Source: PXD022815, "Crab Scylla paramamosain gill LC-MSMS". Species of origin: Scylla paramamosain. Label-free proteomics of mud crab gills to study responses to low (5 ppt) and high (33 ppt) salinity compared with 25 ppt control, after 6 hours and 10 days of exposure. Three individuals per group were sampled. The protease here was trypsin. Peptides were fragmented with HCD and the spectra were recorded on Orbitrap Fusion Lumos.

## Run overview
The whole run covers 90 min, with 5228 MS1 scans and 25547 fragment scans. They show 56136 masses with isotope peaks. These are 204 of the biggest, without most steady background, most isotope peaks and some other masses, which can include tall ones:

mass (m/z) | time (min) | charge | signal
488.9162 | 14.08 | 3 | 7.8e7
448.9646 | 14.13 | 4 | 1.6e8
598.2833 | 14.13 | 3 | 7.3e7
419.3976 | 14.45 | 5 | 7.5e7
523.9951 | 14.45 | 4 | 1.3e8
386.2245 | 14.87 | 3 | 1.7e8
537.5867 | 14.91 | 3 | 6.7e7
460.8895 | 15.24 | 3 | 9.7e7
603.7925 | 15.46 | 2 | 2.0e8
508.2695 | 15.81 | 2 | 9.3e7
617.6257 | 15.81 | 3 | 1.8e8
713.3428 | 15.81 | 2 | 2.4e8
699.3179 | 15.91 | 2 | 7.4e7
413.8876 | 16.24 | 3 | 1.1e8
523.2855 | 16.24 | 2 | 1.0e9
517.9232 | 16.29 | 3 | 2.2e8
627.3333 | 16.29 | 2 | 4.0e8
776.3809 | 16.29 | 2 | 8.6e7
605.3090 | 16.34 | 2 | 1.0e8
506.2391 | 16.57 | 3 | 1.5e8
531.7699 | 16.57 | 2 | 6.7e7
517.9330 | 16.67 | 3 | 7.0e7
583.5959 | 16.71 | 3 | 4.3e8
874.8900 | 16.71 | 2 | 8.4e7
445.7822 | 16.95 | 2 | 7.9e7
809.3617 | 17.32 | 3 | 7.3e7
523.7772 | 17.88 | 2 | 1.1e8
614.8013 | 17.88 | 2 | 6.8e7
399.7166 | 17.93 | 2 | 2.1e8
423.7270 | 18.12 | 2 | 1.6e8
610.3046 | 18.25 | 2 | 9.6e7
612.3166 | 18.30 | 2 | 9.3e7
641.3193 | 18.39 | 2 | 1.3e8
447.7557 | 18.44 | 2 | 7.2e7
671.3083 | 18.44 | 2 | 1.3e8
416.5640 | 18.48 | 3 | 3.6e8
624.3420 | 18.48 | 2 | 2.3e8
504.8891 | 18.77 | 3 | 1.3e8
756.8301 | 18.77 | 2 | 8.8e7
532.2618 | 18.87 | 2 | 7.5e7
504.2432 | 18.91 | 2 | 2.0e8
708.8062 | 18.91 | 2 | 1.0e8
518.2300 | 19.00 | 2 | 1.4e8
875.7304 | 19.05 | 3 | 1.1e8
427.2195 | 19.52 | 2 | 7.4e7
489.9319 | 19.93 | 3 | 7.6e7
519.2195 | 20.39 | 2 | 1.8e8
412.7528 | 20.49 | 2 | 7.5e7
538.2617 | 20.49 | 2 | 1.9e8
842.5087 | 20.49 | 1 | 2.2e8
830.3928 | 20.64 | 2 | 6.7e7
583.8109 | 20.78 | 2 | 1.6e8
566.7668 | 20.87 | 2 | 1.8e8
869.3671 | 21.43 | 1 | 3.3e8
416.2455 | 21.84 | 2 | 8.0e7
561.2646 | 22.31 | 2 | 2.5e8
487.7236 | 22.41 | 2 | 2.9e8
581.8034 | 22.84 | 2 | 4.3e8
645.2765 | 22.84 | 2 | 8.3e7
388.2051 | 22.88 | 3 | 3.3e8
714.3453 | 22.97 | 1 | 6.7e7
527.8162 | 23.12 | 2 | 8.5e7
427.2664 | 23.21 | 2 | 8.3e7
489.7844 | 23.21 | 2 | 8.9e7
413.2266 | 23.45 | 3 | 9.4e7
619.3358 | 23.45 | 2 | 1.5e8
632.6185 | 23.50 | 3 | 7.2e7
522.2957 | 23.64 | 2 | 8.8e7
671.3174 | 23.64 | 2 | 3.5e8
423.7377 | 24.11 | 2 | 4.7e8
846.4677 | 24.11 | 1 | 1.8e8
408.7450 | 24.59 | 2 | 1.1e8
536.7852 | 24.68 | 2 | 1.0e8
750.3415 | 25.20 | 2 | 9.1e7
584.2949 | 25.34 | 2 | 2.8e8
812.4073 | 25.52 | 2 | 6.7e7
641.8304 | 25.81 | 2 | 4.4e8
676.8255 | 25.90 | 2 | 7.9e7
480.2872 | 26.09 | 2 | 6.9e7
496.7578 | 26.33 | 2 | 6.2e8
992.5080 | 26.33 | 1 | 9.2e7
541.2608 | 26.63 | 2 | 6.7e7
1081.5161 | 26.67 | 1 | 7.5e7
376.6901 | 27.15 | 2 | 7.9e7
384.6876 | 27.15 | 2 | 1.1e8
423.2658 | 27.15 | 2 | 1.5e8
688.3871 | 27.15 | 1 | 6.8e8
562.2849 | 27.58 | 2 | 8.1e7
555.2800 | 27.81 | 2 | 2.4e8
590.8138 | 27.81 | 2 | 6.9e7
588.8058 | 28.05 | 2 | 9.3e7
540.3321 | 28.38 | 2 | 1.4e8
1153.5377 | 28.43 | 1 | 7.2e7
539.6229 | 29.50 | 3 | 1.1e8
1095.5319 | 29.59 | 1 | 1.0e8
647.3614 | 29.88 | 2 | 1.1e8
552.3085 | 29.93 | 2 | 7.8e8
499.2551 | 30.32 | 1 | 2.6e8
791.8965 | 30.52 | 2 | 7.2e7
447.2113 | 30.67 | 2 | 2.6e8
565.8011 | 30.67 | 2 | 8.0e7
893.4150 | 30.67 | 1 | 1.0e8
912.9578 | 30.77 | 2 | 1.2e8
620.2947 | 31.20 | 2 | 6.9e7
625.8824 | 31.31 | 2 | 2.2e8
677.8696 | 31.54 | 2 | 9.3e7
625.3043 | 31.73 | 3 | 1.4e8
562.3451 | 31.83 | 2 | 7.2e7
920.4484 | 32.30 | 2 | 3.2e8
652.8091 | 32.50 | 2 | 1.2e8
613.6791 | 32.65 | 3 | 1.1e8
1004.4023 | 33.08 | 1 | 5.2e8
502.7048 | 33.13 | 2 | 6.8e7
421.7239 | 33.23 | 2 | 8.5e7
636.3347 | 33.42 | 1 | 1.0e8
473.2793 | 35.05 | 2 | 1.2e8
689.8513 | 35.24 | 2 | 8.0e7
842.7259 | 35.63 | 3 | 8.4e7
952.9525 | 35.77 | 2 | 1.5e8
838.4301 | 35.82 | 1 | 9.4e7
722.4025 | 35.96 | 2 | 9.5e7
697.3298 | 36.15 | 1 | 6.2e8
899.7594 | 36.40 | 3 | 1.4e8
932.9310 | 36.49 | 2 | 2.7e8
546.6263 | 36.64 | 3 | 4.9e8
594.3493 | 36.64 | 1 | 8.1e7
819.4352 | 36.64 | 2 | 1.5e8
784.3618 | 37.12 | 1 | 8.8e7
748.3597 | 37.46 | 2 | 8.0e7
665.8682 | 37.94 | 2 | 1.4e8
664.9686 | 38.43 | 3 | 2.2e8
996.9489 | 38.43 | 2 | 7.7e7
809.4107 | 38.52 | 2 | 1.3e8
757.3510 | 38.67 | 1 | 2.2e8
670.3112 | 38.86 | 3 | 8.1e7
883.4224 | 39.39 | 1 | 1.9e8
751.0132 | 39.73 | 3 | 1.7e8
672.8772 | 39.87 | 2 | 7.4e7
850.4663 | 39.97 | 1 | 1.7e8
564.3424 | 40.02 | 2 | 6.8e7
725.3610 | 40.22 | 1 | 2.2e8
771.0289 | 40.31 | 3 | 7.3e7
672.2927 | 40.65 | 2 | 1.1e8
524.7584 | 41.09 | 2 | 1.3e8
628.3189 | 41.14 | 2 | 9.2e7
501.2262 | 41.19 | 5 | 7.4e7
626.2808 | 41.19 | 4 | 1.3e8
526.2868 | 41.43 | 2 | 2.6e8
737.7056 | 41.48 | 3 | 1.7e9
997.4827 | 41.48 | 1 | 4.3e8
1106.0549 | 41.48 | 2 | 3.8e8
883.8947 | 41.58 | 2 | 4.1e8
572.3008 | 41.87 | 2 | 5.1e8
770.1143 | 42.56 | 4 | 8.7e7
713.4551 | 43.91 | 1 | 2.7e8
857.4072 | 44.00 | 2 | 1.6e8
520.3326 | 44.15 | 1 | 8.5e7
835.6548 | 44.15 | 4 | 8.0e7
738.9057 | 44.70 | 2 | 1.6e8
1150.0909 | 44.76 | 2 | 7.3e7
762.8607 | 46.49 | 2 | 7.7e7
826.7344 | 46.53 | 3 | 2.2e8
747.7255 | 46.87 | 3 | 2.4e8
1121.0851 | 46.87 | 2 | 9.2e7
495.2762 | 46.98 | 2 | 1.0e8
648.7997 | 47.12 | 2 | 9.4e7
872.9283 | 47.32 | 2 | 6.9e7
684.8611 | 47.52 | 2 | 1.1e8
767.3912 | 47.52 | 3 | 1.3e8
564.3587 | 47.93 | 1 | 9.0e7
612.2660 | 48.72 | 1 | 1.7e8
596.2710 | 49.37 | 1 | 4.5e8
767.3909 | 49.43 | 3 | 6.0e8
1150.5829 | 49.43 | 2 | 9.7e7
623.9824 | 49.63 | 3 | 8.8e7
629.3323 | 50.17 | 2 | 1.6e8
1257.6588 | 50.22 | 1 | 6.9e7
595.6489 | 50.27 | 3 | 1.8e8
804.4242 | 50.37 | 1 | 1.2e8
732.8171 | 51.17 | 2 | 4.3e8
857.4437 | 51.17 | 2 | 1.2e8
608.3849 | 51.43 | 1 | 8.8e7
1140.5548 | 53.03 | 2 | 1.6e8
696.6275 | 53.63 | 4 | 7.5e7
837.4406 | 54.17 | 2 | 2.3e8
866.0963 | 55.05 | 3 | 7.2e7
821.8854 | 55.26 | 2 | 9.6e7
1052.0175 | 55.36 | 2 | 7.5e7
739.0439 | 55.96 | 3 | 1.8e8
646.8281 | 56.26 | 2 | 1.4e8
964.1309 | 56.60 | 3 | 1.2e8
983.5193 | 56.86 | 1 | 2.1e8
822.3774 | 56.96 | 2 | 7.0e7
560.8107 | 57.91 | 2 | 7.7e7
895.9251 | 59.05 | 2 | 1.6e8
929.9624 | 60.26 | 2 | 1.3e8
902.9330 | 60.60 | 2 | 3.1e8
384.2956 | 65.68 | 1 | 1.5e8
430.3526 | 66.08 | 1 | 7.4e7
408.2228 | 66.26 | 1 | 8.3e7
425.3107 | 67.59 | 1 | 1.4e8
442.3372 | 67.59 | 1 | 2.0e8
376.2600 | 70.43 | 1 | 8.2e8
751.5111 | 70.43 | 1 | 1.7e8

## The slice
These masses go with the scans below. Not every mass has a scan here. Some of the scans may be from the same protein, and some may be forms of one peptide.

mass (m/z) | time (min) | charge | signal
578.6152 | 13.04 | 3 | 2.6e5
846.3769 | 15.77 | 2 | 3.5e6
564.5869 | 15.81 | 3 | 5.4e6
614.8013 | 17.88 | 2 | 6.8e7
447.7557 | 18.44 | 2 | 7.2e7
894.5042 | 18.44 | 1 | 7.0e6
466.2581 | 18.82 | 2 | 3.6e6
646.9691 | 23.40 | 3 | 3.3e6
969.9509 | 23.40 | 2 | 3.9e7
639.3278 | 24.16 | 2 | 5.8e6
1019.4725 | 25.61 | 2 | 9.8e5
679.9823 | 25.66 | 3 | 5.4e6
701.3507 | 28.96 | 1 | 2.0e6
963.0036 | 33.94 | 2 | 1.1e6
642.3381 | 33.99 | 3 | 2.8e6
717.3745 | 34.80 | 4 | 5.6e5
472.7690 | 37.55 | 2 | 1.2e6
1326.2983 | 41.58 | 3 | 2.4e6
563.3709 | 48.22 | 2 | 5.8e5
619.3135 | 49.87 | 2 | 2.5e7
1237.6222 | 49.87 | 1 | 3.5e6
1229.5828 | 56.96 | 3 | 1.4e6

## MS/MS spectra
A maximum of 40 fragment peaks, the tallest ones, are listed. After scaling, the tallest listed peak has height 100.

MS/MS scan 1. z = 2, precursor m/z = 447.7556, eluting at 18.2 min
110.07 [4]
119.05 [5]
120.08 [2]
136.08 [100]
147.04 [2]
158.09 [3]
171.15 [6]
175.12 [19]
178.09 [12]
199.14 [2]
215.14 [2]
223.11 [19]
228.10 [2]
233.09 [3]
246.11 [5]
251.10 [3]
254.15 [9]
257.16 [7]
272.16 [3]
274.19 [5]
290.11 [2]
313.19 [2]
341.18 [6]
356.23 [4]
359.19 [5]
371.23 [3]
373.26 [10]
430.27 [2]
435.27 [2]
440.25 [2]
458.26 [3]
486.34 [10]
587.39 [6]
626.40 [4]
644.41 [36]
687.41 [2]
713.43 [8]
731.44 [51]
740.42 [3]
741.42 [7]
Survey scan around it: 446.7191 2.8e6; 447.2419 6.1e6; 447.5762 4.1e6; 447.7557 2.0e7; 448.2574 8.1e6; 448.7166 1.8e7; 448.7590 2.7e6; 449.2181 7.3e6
Fragment matches: 175.12 (y1), 274.19 (y2), 373.26 (y3), 486.34 (y4), 587.39 (y5), 644.41 (y6), 731.44 (y7), 251.10 (b2), 158.09 (y1-NH3), 257.16 (y2-NH3), 356.23 (y3-NH3), 626.40 (y6-H2O), 713.43 (y7-H2O), 233.09 (b2-H2O), 290.11 (b3-H2O), 223.11 (a2), 171.15 (internal-VV-CO), 199.14 (internal-VV), 215.14 (internal-TL), 228.10 (internal-SGT-H2O), 246.11 (internal-SGT), 254.15 (internal-GTL-H2O), 272.16 (internal-GTL), 359.19 (internal-SGTL), 371.23 (internal-GTLV), 136.08 (imm. Y)
Possible peptides:
* YSGTLVVR, probability 99%

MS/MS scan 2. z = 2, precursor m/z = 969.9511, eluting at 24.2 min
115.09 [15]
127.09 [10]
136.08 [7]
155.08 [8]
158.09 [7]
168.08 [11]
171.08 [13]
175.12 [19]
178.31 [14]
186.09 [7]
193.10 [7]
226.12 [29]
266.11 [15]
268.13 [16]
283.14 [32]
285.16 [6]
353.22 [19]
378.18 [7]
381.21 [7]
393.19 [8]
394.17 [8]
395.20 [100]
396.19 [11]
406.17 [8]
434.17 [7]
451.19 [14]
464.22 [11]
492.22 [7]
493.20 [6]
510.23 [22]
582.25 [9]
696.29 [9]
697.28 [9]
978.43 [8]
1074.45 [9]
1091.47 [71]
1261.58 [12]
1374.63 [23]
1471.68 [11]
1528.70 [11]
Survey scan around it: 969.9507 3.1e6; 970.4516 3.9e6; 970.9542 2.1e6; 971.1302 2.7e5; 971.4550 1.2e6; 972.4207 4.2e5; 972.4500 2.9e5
Fragment matches: 175.12 (y1), 395.20 (y3), 510.23 (y4), 696.29 (y6), 978.43 (y9), 1091.47 (y10), 1261.58 (y12), 1374.63 (y13), 1471.68 (y14), 1528.70 (y15), 186.09 (b2), 283.14 (b3), 378.18 (y3-NH3), 492.22 (y4-H2O), 493.20 (y4-NH3), 1074.45 (y10-NH3), 168.08 (b2-H2O), 266.11 (b3-NH3), 393.19 (b4-H2O), 394.17 (b4-NH3), 451.19 (b5-NH3), 158.09 (a2), 127.09 (internal-GP-CO), 155.08 (internal-GP), 171.08 (internal-P(ox)G), 226.12 (internal-PQ), 268.13 (internal-GPP(ox)), 381.21 (internal-PP(ox)GL), 396.19 (internal-QGPP(ox)), 582.25 (internal-P(ox)GPQGE), 136.08 (imm. Y)
Possible peptides:
* QGPQGPP(ox)GLP(ox)GPQGEDGYR, probability 90%

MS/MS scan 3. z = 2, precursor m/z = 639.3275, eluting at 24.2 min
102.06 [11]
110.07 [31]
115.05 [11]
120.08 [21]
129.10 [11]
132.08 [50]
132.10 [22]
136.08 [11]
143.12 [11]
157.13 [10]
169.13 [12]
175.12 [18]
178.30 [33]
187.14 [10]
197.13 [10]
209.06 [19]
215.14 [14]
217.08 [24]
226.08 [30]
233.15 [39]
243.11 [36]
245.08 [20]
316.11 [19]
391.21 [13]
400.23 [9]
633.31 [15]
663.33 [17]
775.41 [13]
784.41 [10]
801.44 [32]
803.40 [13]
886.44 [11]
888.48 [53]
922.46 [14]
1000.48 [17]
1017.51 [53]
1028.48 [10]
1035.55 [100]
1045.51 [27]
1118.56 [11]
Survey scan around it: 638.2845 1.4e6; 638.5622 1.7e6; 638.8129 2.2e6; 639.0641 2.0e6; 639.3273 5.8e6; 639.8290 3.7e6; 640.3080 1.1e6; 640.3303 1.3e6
Fragment matches: 132.10 (y1), 233.15 (y2), 888.48 (y8), 1035.55 (y9), 243.11 (b2), 633.31 (b5), 1045.51 (b9), 215.14 (y2-H2O), 784.41 (y7-NH3), 226.08 (b2-NH3), 1028.48 (b9-NH3), 1017.51 (a9), 169.13 (internal-PV-CO), 197.13 (internal-PV), 217.08 (internal-SE), 391.21 (internal-FSR), 102.06 (imm. E), 120.08 (imm. F)
Possible peptides:
* NQFSRPVSETL, probability 99%

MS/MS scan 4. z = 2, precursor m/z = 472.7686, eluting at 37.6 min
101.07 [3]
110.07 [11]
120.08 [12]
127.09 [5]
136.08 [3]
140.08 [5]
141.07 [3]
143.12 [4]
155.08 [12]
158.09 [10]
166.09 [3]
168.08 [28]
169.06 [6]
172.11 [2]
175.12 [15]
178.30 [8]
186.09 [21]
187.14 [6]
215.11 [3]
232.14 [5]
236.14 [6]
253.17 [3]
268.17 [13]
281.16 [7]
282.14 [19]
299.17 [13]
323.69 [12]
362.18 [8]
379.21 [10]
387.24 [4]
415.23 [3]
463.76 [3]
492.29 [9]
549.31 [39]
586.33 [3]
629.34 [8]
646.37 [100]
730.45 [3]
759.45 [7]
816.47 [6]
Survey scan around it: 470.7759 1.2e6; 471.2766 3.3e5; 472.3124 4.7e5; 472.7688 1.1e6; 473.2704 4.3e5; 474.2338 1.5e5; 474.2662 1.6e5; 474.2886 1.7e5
Fragment matches: 175.12 (y1), 232.14 (y2), 379.21 (y3), 492.29 (y4), 549.31 (y5), 646.37 (y6), 323.69 (y6++), 759.45 (y7), 816.47 (y8), 186.09 (b2), 299.17 (b3), 215.11 (y2-NH3), 362.18 (y3-NH3), 629.34 (y6-NH3), 168.08 (b2-H2O), 169.06 (b2-NH3), 281.16 (b3-H2O), 282.14 (b3-NH3), 101.07 (a1), 158.09 (a2), 463.76 (prec-H2O++), 127.09 (internal-PG-CO), 155.08 (internal-PG), 268.17 (internal-GLP), 415.23 (internal-PGLF), 120.08 (imm. F)
Possible peptides:
* QGLPGLFGR, probability 99%

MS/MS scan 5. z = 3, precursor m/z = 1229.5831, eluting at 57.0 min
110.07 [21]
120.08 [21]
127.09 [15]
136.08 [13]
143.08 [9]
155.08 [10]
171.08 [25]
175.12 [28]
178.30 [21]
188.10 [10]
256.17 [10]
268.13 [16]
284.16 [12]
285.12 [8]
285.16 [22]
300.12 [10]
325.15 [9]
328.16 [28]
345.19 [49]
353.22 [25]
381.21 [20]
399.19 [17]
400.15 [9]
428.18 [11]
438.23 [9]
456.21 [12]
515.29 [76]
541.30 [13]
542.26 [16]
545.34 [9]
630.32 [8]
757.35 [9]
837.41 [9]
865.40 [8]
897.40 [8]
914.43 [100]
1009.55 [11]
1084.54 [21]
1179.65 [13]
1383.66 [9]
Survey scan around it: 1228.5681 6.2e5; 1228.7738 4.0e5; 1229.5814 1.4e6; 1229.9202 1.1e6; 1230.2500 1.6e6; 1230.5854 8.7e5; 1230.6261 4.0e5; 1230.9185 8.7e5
Fragment matches: 175.12 (y1), 345.19 (y3), 515.29 (y5), 630.32 (y6), 914.43 (y9), 1084.54 (y11), 1383.66 (y14), 757.35 (b8), 328.16 (y3-NH3), 897.40 (y9-NH3), 127.09 (internal-GP-CO), 143.08 (internal-P(ox)G-CO), 155.08 (internal-GP), 171.08 (internal-P(ox)G), 268.13 (internal-GPP(ox)), 284.16 (internal-P(ox)GL), 285.12 (internal-P(ox)GN), 285.16 (internal-GLN), 300.12 (internal-P(ox)GE), 325.15 (internal-GPP(ox)G), 381.21 (internal-PP(ox)GL), 399.19 (internal-P(ox)GLD), 400.15 (internal-P(ox)GND), 428.18 (internal-P(ox)GEQ), 456.21 (internal-P(ox)GLDG), 120.08 (imm. F)
Possible peptides:
* DGFGPP(ox)GLP(ox)GEQGPP(ox)GLP(ox)GLDGLNGNQGLP(ox)GNDGLP(ox)GR, probability 30%
* something else, probability 70%

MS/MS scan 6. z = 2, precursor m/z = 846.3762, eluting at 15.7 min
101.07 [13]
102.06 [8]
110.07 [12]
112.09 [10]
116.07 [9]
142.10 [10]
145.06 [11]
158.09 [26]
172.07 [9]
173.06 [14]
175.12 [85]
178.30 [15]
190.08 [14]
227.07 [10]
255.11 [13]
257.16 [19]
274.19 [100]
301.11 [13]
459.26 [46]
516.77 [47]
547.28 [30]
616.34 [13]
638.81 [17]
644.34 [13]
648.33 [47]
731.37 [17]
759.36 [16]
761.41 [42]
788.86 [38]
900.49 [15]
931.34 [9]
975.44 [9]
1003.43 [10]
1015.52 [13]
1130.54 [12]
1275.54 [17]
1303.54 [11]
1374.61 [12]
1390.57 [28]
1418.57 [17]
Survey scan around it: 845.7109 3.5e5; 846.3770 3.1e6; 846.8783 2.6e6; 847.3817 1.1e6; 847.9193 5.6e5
Fragment matches: 175.12 (y1), 274.19 (y2), 547.28 (y5), 648.33 (y6), 761.41 (y7), 459.26 (y8++), 516.77 (y9++), 638.81 (y11++), 788.86 (y14++), 173.06 (b2), 301.11 (b3), 931.34 (b8), 1418.57 (b13), 158.09 (y1-NH3), 257.16 (y2-NH3), 900.49 (y8-NH3), 1015.52 (y9-NH3), 1130.54 (y10-NH3), 1374.61 (y12-NH3), 145.06 (a2), 1390.57 (a13), 101.07 (imm. Q), 102.06 (imm. E), 112.09 (imm. R-NH3)
Possible peptides:
* DGQDEDDRLTGSEVR, probability 99%

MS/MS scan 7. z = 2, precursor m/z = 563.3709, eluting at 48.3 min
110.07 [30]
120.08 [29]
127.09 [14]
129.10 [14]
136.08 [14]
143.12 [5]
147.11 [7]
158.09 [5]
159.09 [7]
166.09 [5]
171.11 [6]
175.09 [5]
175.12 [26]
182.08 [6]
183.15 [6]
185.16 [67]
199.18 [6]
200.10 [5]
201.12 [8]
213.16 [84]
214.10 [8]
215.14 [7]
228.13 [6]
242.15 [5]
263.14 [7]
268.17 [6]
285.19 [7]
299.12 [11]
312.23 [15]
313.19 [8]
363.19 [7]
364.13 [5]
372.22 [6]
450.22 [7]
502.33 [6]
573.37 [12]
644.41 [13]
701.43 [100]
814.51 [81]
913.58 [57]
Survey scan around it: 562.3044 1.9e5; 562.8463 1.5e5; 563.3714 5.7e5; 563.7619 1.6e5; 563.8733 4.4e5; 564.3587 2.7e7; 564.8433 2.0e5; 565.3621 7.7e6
Fragment matches: 175.12 (y1), 502.33 (y4), 573.37 (y5), 644.41 (y6), 701.43 (y7), 814.51 (y8), 913.58 (y9), 213.16 (b2), 312.23 (b3), 158.09 (y1-NH3), 372.22 (y3-NH3), 185.16 (a2), 143.12 (internal-IG-CO), 171.11 (internal-IG), 200.10 (internal-GAA), 215.14 (internal-IT), 242.15 (internal-IGA), 313.19 (internal-IGAA)
Possible peptides:
* VLVIGAAITLR, probability 99%

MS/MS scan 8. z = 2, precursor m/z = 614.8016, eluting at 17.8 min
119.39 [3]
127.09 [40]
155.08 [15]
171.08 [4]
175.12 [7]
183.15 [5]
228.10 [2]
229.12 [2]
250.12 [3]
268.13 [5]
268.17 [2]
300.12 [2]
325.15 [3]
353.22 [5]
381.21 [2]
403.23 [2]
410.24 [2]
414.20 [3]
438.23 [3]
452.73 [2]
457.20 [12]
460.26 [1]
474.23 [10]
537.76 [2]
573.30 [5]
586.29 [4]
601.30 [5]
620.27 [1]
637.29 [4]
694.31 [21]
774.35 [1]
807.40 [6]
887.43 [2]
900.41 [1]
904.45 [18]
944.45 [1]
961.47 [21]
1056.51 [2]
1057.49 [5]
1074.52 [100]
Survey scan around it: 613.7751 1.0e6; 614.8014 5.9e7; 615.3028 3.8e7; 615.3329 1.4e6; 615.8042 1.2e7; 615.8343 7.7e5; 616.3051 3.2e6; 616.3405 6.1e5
Fragment matches: 175.12 (y1), 474.23 (y4), 637.29 (y5), 694.31 (y6), 807.40 (y7), 904.45 (y8), 452.73 (y8++), 961.47 (y9), 1074.52 (y10), 537.76 (y10++), 586.29 (y11++), 155.08 (b2), 268.13 (b3), 325.15 (b4), 457.20 (y4-NH3), 620.27 (y5-NH3), 887.43 (y8-NH3), 944.45 (y9-NH3), 1056.51 (y10-H2O), 1057.49 (y10-NH3), 250.12 (b3-H2O), 127.09 (a2), 171.08 (internal-P(ox)G), 268.17 (internal-GPI), 300.12 (internal-P(ox)GE), 381.21 (internal-P(ox)GPI), 438.23 (internal-P(ox)GPIG), 601.30 (internal-P(ox)GPIGY)
Possible peptides:
* GPP(ox)GPIGYP(ox)GER, probability 75%
* something else, probability 25%

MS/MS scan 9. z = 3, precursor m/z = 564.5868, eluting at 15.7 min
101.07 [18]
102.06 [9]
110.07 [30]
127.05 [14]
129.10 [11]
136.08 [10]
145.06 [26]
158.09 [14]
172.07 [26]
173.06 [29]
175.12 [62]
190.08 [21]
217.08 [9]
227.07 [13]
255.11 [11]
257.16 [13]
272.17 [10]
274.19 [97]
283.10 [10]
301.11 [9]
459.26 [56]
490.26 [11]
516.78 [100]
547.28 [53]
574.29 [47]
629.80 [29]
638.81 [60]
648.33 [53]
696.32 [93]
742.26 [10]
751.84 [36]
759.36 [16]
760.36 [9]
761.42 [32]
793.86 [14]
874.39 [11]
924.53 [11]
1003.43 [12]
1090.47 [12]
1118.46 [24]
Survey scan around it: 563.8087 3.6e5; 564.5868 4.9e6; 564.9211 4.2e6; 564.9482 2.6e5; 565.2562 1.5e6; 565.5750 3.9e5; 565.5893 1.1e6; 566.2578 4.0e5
The same neutral mass as scan 6, at another charge and at about the same time. Shared peaks include scan 6's y1, y2, y5, y6, y7, y8++, y9++ and y11++.
Fragment matches: 175.12 (y1), 274.19 (y2), 490.26 (y4), 547.28 (y5), 648.33 (y6), 761.42 (y7), 459.26 (y8++), 516.78 (y9++), 574.29 (y10++), 638.81 (y11++), 696.32 (y12++), 760.36 (y13++), 173.06 (b2), 301.11 (b3), 158.09 (y1-NH3), 257.16 (y2-NH3), 629.80 (y11-H2O++), 751.84 (y13-NH3++), 283.10 (b3-H2O), 145.06 (a2), 217.08 (internal-SE), 101.07 (imm. Q), 102.06 (imm. E)
Possible peptides:
* DGQDEDDRLTGSEVR, probability 99%

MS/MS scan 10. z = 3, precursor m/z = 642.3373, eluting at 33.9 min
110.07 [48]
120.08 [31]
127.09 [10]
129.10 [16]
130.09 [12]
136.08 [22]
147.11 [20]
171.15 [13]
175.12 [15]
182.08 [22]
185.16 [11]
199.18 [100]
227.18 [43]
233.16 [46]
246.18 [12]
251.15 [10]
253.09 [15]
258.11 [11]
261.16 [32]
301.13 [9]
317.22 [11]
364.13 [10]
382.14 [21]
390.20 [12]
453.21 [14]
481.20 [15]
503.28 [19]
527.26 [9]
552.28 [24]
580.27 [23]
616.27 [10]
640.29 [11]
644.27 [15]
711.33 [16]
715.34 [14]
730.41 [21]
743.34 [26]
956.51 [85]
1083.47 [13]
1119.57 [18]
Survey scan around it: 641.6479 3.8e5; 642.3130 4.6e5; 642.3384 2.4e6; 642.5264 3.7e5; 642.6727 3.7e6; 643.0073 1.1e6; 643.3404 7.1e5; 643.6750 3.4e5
Fragment matches: 147.11 (y1), 246.18 (y2), 317.22 (y3), 503.28 (y5), 730.41 (y8), 956.51 (y10), 1119.57 (y11), 227.18 (b2), 129.10 (y1-H2O), 130.09 (y1-NH3), 199.18 (a2), 253.09 (internal-DH), 258.11 (internal-GEA), 301.13 (internal-HY), 364.13 (internal-EDH-H2O), 382.14 (internal-EDH), 481.20 (internal-VEDH), 110.07 (imm. H), 136.08 (imm. Y)
Possible peptides:
* IIVVEDHYPEGGIGEAVK, probability 90%

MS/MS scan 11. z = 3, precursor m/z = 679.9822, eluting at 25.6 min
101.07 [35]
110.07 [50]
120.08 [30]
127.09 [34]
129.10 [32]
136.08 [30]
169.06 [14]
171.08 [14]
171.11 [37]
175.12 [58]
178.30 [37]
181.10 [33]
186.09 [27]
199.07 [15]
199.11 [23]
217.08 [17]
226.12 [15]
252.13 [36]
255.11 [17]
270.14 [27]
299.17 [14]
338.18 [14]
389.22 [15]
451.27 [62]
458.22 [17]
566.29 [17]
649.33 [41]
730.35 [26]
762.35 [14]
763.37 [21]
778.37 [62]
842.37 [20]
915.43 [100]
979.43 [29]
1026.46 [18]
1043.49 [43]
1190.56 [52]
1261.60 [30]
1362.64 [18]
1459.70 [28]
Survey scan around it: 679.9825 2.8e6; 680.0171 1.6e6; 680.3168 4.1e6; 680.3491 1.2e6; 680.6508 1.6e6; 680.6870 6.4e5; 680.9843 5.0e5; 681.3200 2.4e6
Fragment matches: 175.12 (y1), 338.18 (y2), 451.27 (y3), 566.29 (y4), 842.37 (y6), 979.43 (y7), 762.35 (y12++), 171.11 (b2), 299.17 (b3), 649.33 (y5-CH4SO), 778.37 (y6-CH4SO), 915.43 (y7-CH4SO), 1043.49 (y8-CH4SO), 1190.56 (y9-CH4SO), 1261.60 (y10-CH4SO), 1362.64 (y11-CH4SO), 1459.70 (y12-CH4SO), 730.35 (y12-CH4SO++), 252.13 (internal-PTA-H2O), 270.14 (internal-PTA), 101.07 (imm. Q), 110.07 (imm. H), 120.08 (imm. F), 136.08 (imm. Y)
Possible peptides:
* LGQSEPTAFQHEM(ox)DIYR, probability 99%

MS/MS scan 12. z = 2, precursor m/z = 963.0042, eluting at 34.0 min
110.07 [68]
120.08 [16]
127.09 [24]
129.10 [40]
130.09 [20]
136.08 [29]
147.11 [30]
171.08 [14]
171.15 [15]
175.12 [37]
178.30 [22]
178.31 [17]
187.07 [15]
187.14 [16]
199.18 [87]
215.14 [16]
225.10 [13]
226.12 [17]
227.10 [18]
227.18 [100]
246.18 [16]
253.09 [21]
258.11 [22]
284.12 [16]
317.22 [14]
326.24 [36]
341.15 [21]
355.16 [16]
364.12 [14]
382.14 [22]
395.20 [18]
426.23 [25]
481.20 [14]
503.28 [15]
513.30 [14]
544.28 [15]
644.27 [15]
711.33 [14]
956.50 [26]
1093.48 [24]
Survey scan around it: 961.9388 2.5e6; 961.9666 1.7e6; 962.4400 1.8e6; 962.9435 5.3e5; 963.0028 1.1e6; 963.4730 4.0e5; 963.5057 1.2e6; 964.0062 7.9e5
Same neutral mass as scan 10, at another charge and at about the same time. The peaks in common include that scan's b2, y1, y2, y3, y5 and y10.
Fragment matches: 147.11 (y1), 246.18 (y2), 317.22 (y3), 503.28 (y5), 956.50 (y10), 227.18 (b2), 326.24 (b3), 129.10 (y1-H2O), 130.09 (y1-NH3), 199.18 (a2), 187.07 (internal-EG), 225.10 (internal-DH-CO), 227.10 (internal-PE), 253.09 (internal-DH), 258.11 (internal-GEA), 284.12 (internal-PEG), 341.15 (internal-PEGG), 364.12 (internal-EDH-H2O), 382.14 (internal-EDH), 481.20 (internal-VEDH), 110.07 (imm. H), 136.08 (imm. Y)
Possible peptides:
* IIVVEDHYPEGGIGEAVK, probability 90%

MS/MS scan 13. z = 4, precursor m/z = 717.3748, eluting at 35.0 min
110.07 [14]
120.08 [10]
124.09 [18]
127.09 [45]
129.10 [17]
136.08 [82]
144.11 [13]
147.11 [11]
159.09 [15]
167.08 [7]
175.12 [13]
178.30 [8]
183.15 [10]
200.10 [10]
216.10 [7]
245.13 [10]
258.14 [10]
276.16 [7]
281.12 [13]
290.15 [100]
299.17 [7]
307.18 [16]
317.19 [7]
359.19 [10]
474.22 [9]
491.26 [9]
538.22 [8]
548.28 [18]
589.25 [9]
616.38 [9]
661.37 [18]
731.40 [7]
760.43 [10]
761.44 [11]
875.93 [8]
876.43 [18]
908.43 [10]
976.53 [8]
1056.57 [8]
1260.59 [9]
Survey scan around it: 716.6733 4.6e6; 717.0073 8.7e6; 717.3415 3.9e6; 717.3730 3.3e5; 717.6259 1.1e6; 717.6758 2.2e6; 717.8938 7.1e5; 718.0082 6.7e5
Fragment matches: 175.12 (y1), 616.38 (y5), 731.40 (y6), 1056.57 (y9), 876.43 (b9-NH3), 110.07 (imm. H)
Possible peptides:
* NSGPNNLVPQKPLHQDAPEVDITNIR, probability 60%
* something else, probability 40%

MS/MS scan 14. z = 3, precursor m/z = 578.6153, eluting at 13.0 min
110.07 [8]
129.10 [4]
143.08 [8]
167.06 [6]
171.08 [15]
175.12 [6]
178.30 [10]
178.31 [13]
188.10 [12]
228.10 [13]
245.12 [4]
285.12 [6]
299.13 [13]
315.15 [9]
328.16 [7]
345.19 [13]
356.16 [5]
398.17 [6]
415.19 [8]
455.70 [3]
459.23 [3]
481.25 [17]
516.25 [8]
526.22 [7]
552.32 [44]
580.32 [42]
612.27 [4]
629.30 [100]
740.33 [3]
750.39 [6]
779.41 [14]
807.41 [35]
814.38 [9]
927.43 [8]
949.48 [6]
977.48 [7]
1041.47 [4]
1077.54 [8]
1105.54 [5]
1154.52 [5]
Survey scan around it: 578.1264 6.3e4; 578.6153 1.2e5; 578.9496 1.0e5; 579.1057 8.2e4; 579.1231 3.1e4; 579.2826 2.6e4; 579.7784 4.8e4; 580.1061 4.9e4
Fragment matches: 175.12 (y1), 345.19 (y3), 459.23 (y4), 516.25 (y5), 629.30 (y6), 315.15 (y6++), 814.38 (y8), 927.43 (y9), 1041.47 (y11), 1154.52 (y12), 481.25 (b5), 580.32 (b6), 750.39 (b8), 807.41 (b9), 977.48 (b11), 1105.54 (b12), 328.16 (y3-NH3), 612.27 (y6-NH3), 740.33 (y7-NH3), 455.70 (y9-NH3++), 552.32 (a6), 779.41 (a9), 949.48 (a11), 1077.54 (a12), 143.08 (internal-P(ox)G-CO), 171.08 (internal-P(ox)G), 228.10 (internal-NP(ox)), 285.12 (internal-P(ox)GN), 299.13 (internal-P(ox)GQ), 356.16 (internal-GP(ox)GQ), 398.17 (internal-P(ox)GNP(ox)), 526.22 (internal-P(ox)GGP(ox)GQ)
Possible peptides:
* RGPP(ox)GVP(ox)GGP(ox)GQP(ox)GNP(ox)GR, probability 70%
* something else, probability 30%

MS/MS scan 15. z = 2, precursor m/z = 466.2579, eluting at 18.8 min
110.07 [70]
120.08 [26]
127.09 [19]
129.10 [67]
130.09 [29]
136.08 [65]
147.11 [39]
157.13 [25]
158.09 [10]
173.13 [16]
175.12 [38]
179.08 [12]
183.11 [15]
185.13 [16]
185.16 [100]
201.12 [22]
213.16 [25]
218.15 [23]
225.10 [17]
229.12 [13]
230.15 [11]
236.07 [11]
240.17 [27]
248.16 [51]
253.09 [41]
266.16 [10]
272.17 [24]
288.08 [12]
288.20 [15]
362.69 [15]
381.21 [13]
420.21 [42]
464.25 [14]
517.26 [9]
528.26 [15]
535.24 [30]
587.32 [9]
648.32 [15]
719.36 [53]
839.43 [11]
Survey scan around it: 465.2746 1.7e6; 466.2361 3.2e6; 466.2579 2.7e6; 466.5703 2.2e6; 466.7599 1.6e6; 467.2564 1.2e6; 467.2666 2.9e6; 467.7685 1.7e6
Fragment matches: 147.11 (y1), 248.16 (y2), 420.21 (y4), 535.24 (y5), 648.32 (y6), 719.36 (y7), 213.16 (b2), 129.10 (y1-H2O), 130.09 (y1-NH3), 230.15 (y2-H2O), 185.16 (a2), 288.08 (internal-DGD)
Possible peptides:
* VIALDGDTK, probability 99%

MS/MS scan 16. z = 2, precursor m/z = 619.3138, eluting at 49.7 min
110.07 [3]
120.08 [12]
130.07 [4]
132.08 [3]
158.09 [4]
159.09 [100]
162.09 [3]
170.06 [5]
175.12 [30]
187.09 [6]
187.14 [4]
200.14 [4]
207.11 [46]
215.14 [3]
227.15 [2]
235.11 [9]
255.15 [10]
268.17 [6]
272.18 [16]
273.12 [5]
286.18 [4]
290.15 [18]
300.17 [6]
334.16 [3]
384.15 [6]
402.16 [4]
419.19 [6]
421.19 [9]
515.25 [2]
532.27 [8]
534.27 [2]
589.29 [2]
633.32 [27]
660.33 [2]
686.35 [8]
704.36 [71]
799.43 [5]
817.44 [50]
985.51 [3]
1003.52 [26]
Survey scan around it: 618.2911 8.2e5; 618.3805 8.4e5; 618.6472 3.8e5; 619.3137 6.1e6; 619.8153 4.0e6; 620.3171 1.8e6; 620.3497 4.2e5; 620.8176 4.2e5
Fragment matches: 175.12 (y1), 290.15 (y2), 419.19 (y3), 532.27 (y4), 633.32 (y5), 704.36 (y6), 817.44 (y7), 1003.52 (y8), 235.11 (b2), 421.19 (b3), 534.27 (b4), 158.09 (y1-NH3), 273.12 (y2-NH3), 402.16 (y3-NH3), 515.25 (y4-NH3), 686.35 (y6-H2O), 799.43 (y7-H2O), 985.51 (y8-H2O), 207.11 (a2), 187.14 (internal-TI-CO), 215.14 (internal-TI), 268.17 (internal-LAT-H2O), 272.18 (internal-WL-CO), 286.18 (internal-LAT), 300.17 (internal-WL), 334.16 (internal-FW), 120.08 (imm. F), 159.09 (imm. W)
Possible peptides:
* SFWLATIEDR, probability 99%

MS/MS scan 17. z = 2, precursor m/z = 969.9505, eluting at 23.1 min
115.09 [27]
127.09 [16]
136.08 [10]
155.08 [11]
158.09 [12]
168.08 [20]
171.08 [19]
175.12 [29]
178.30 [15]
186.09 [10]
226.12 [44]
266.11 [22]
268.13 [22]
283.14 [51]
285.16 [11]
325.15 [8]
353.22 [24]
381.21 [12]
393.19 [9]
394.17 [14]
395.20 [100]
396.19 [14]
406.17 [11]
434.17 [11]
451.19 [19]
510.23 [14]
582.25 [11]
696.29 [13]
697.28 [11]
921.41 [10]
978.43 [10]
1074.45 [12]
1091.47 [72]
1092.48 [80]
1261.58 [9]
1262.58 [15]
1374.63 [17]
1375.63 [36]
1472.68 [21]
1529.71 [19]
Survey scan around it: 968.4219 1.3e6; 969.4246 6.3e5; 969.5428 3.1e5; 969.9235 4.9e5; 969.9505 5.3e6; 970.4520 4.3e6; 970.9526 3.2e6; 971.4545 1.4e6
Same precursor as scan 2. Recurring here: scan 2's y1, y3, y4, y6, y9, y10, y12 and y13.
Fragment matches: 175.12 (y1), 395.20 (y3), 510.23 (y4), 696.29 (y6), 921.41 (y8), 978.43 (y9), 1091.47 (y10), 1261.58 (y12), 1374.63 (y13), 186.09 (b2), 283.14 (b3), 1074.45 (y10-NH3), 168.08 (b2-H2O), 266.11 (b3-NH3), 393.19 (b4-H2O), 394.17 (b4-NH3), 451.19 (b5-NH3), 158.09 (a2), 127.09 (internal-GP-CO), 155.08 (internal-GP), 171.08 (internal-P(ox)G), 226.12 (internal-PQ), 268.13 (internal-GPP(ox)), 325.15 (internal-GPP(ox)G), 381.21 (internal-PP(ox)GL), 396.19 (internal-QGPP(ox)), 582.25 (internal-P(ox)GPQGE), 136.08 (imm. Y), 1092.48 (y10 M+1)
Possible peptides:
* QGPQGPP(ox)GLP(ox)GPQGEDGYR, probability 90%

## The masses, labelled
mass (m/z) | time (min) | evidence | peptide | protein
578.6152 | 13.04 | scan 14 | RGPP(ox)GVP(ox)GGP(ox)GQP(ox)GNP(ox)GR (uncertain) | Collagen IV NC1 domain-containing protein (A0AAW0U358), if the peptide is right
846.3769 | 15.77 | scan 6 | DGQDEDDRLTGSEVR | Collagen IV NC1 domain-containing protein (A0AAW0U358)
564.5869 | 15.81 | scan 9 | DGQDEDDRLTGSEVR | Collagen IV NC1 domain-containing protein (A0AAW0U358)
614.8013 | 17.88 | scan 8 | GPP(ox)GPIGYP(ox)GER (uncertain) | Collagen IV NC1 domain-containing protein (A0AAW0U358), if the peptide is right
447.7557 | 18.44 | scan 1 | YSGTLVVR | Collagen IV NC1 domain-containing protein (A0AAW0U358)
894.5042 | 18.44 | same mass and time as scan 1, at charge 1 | YSGTLVVR | Collagen IV NC1 domain-containing protein (A0AAW0U358)
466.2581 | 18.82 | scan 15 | VIALDGDTK | transketolase (A0AAW0U555)
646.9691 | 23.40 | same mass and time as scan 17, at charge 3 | QGPQGPP(ox)GLP(ox)GPQGEDGYR | Collagen IV NC1 domain-containing protein (A0AAW0U358)
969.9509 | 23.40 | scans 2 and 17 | QGPQGPP(ox)GLP(ox)GPQGEDGYR | Collagen IV NC1 domain-containing protein (A0AAW0U358)
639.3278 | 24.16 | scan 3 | NQFSRPVSETL | Collagen IV NC1 domain-containing protein (A0AAW0U358)
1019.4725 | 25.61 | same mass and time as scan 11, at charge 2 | LGQSEPTAFQHEM(ox)DIYR | transketolase (A0AAW0U555)
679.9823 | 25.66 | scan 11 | LGQSEPTAFQHEM(ox)DIYR | transketolase (A0AAW0U555)
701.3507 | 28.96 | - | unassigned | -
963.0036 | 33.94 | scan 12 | IIVVEDHYPEGGIGEAVK | transketolase (A0AAW0U555)
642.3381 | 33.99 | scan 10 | IIVVEDHYPEGGIGEAVK | transketolase (A0AAW0U555)
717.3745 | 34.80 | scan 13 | NSGPNNLVPQKPLHQDAPEVDITNIR (uncertain) | transketolase (A0AAW0U555), if the peptide is right
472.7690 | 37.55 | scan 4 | QGLPGLFGR | Collagen IV NC1 domain-containing protein (A0AAW0U358)
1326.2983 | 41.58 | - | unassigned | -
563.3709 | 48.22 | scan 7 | VLVIGAAITLR | transketolase (A0AAW0U555)
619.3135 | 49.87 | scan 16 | SFWLATIEDR | Collagen IV NC1 domain-containing protein (A0AAW0U358)
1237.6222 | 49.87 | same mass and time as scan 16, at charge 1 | SFWLATIEDR | Collagen IV NC1 domain-containing protein (A0AAW0U358)
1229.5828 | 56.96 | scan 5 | DGFGPP(ox)GLP(ox)GEQGPP(ox)GLP(ox)GLDGLNGNQGLP(ox)GNDGLP(ox)GR (only a guess) | Collagen IV NC1 domain-containing protein (A0AAW0U358), if the peptide is right

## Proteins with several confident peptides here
- Scans 1, 2, 3, 4, 6, 9, 16 and 17: 6 peptides of Collagen IV NC1 domain-containing protein (O3P69_006573, A0AAW0U358). These scans cover residues 190-204, 686-704, 1143-1151, 1979-1986 and 2165-2185 of its 2203 residues. Scans 5, 8 and 14 may belong here too.
- Scans 7, 10, 11, 12 and 15: 4 peptides of transketolase (O3P69_006009, A0AAW0U555). These scans cover residues 196-212, 349-357, 517-527 and 570-587 of its 636 residues. Scan 13 may belong here too.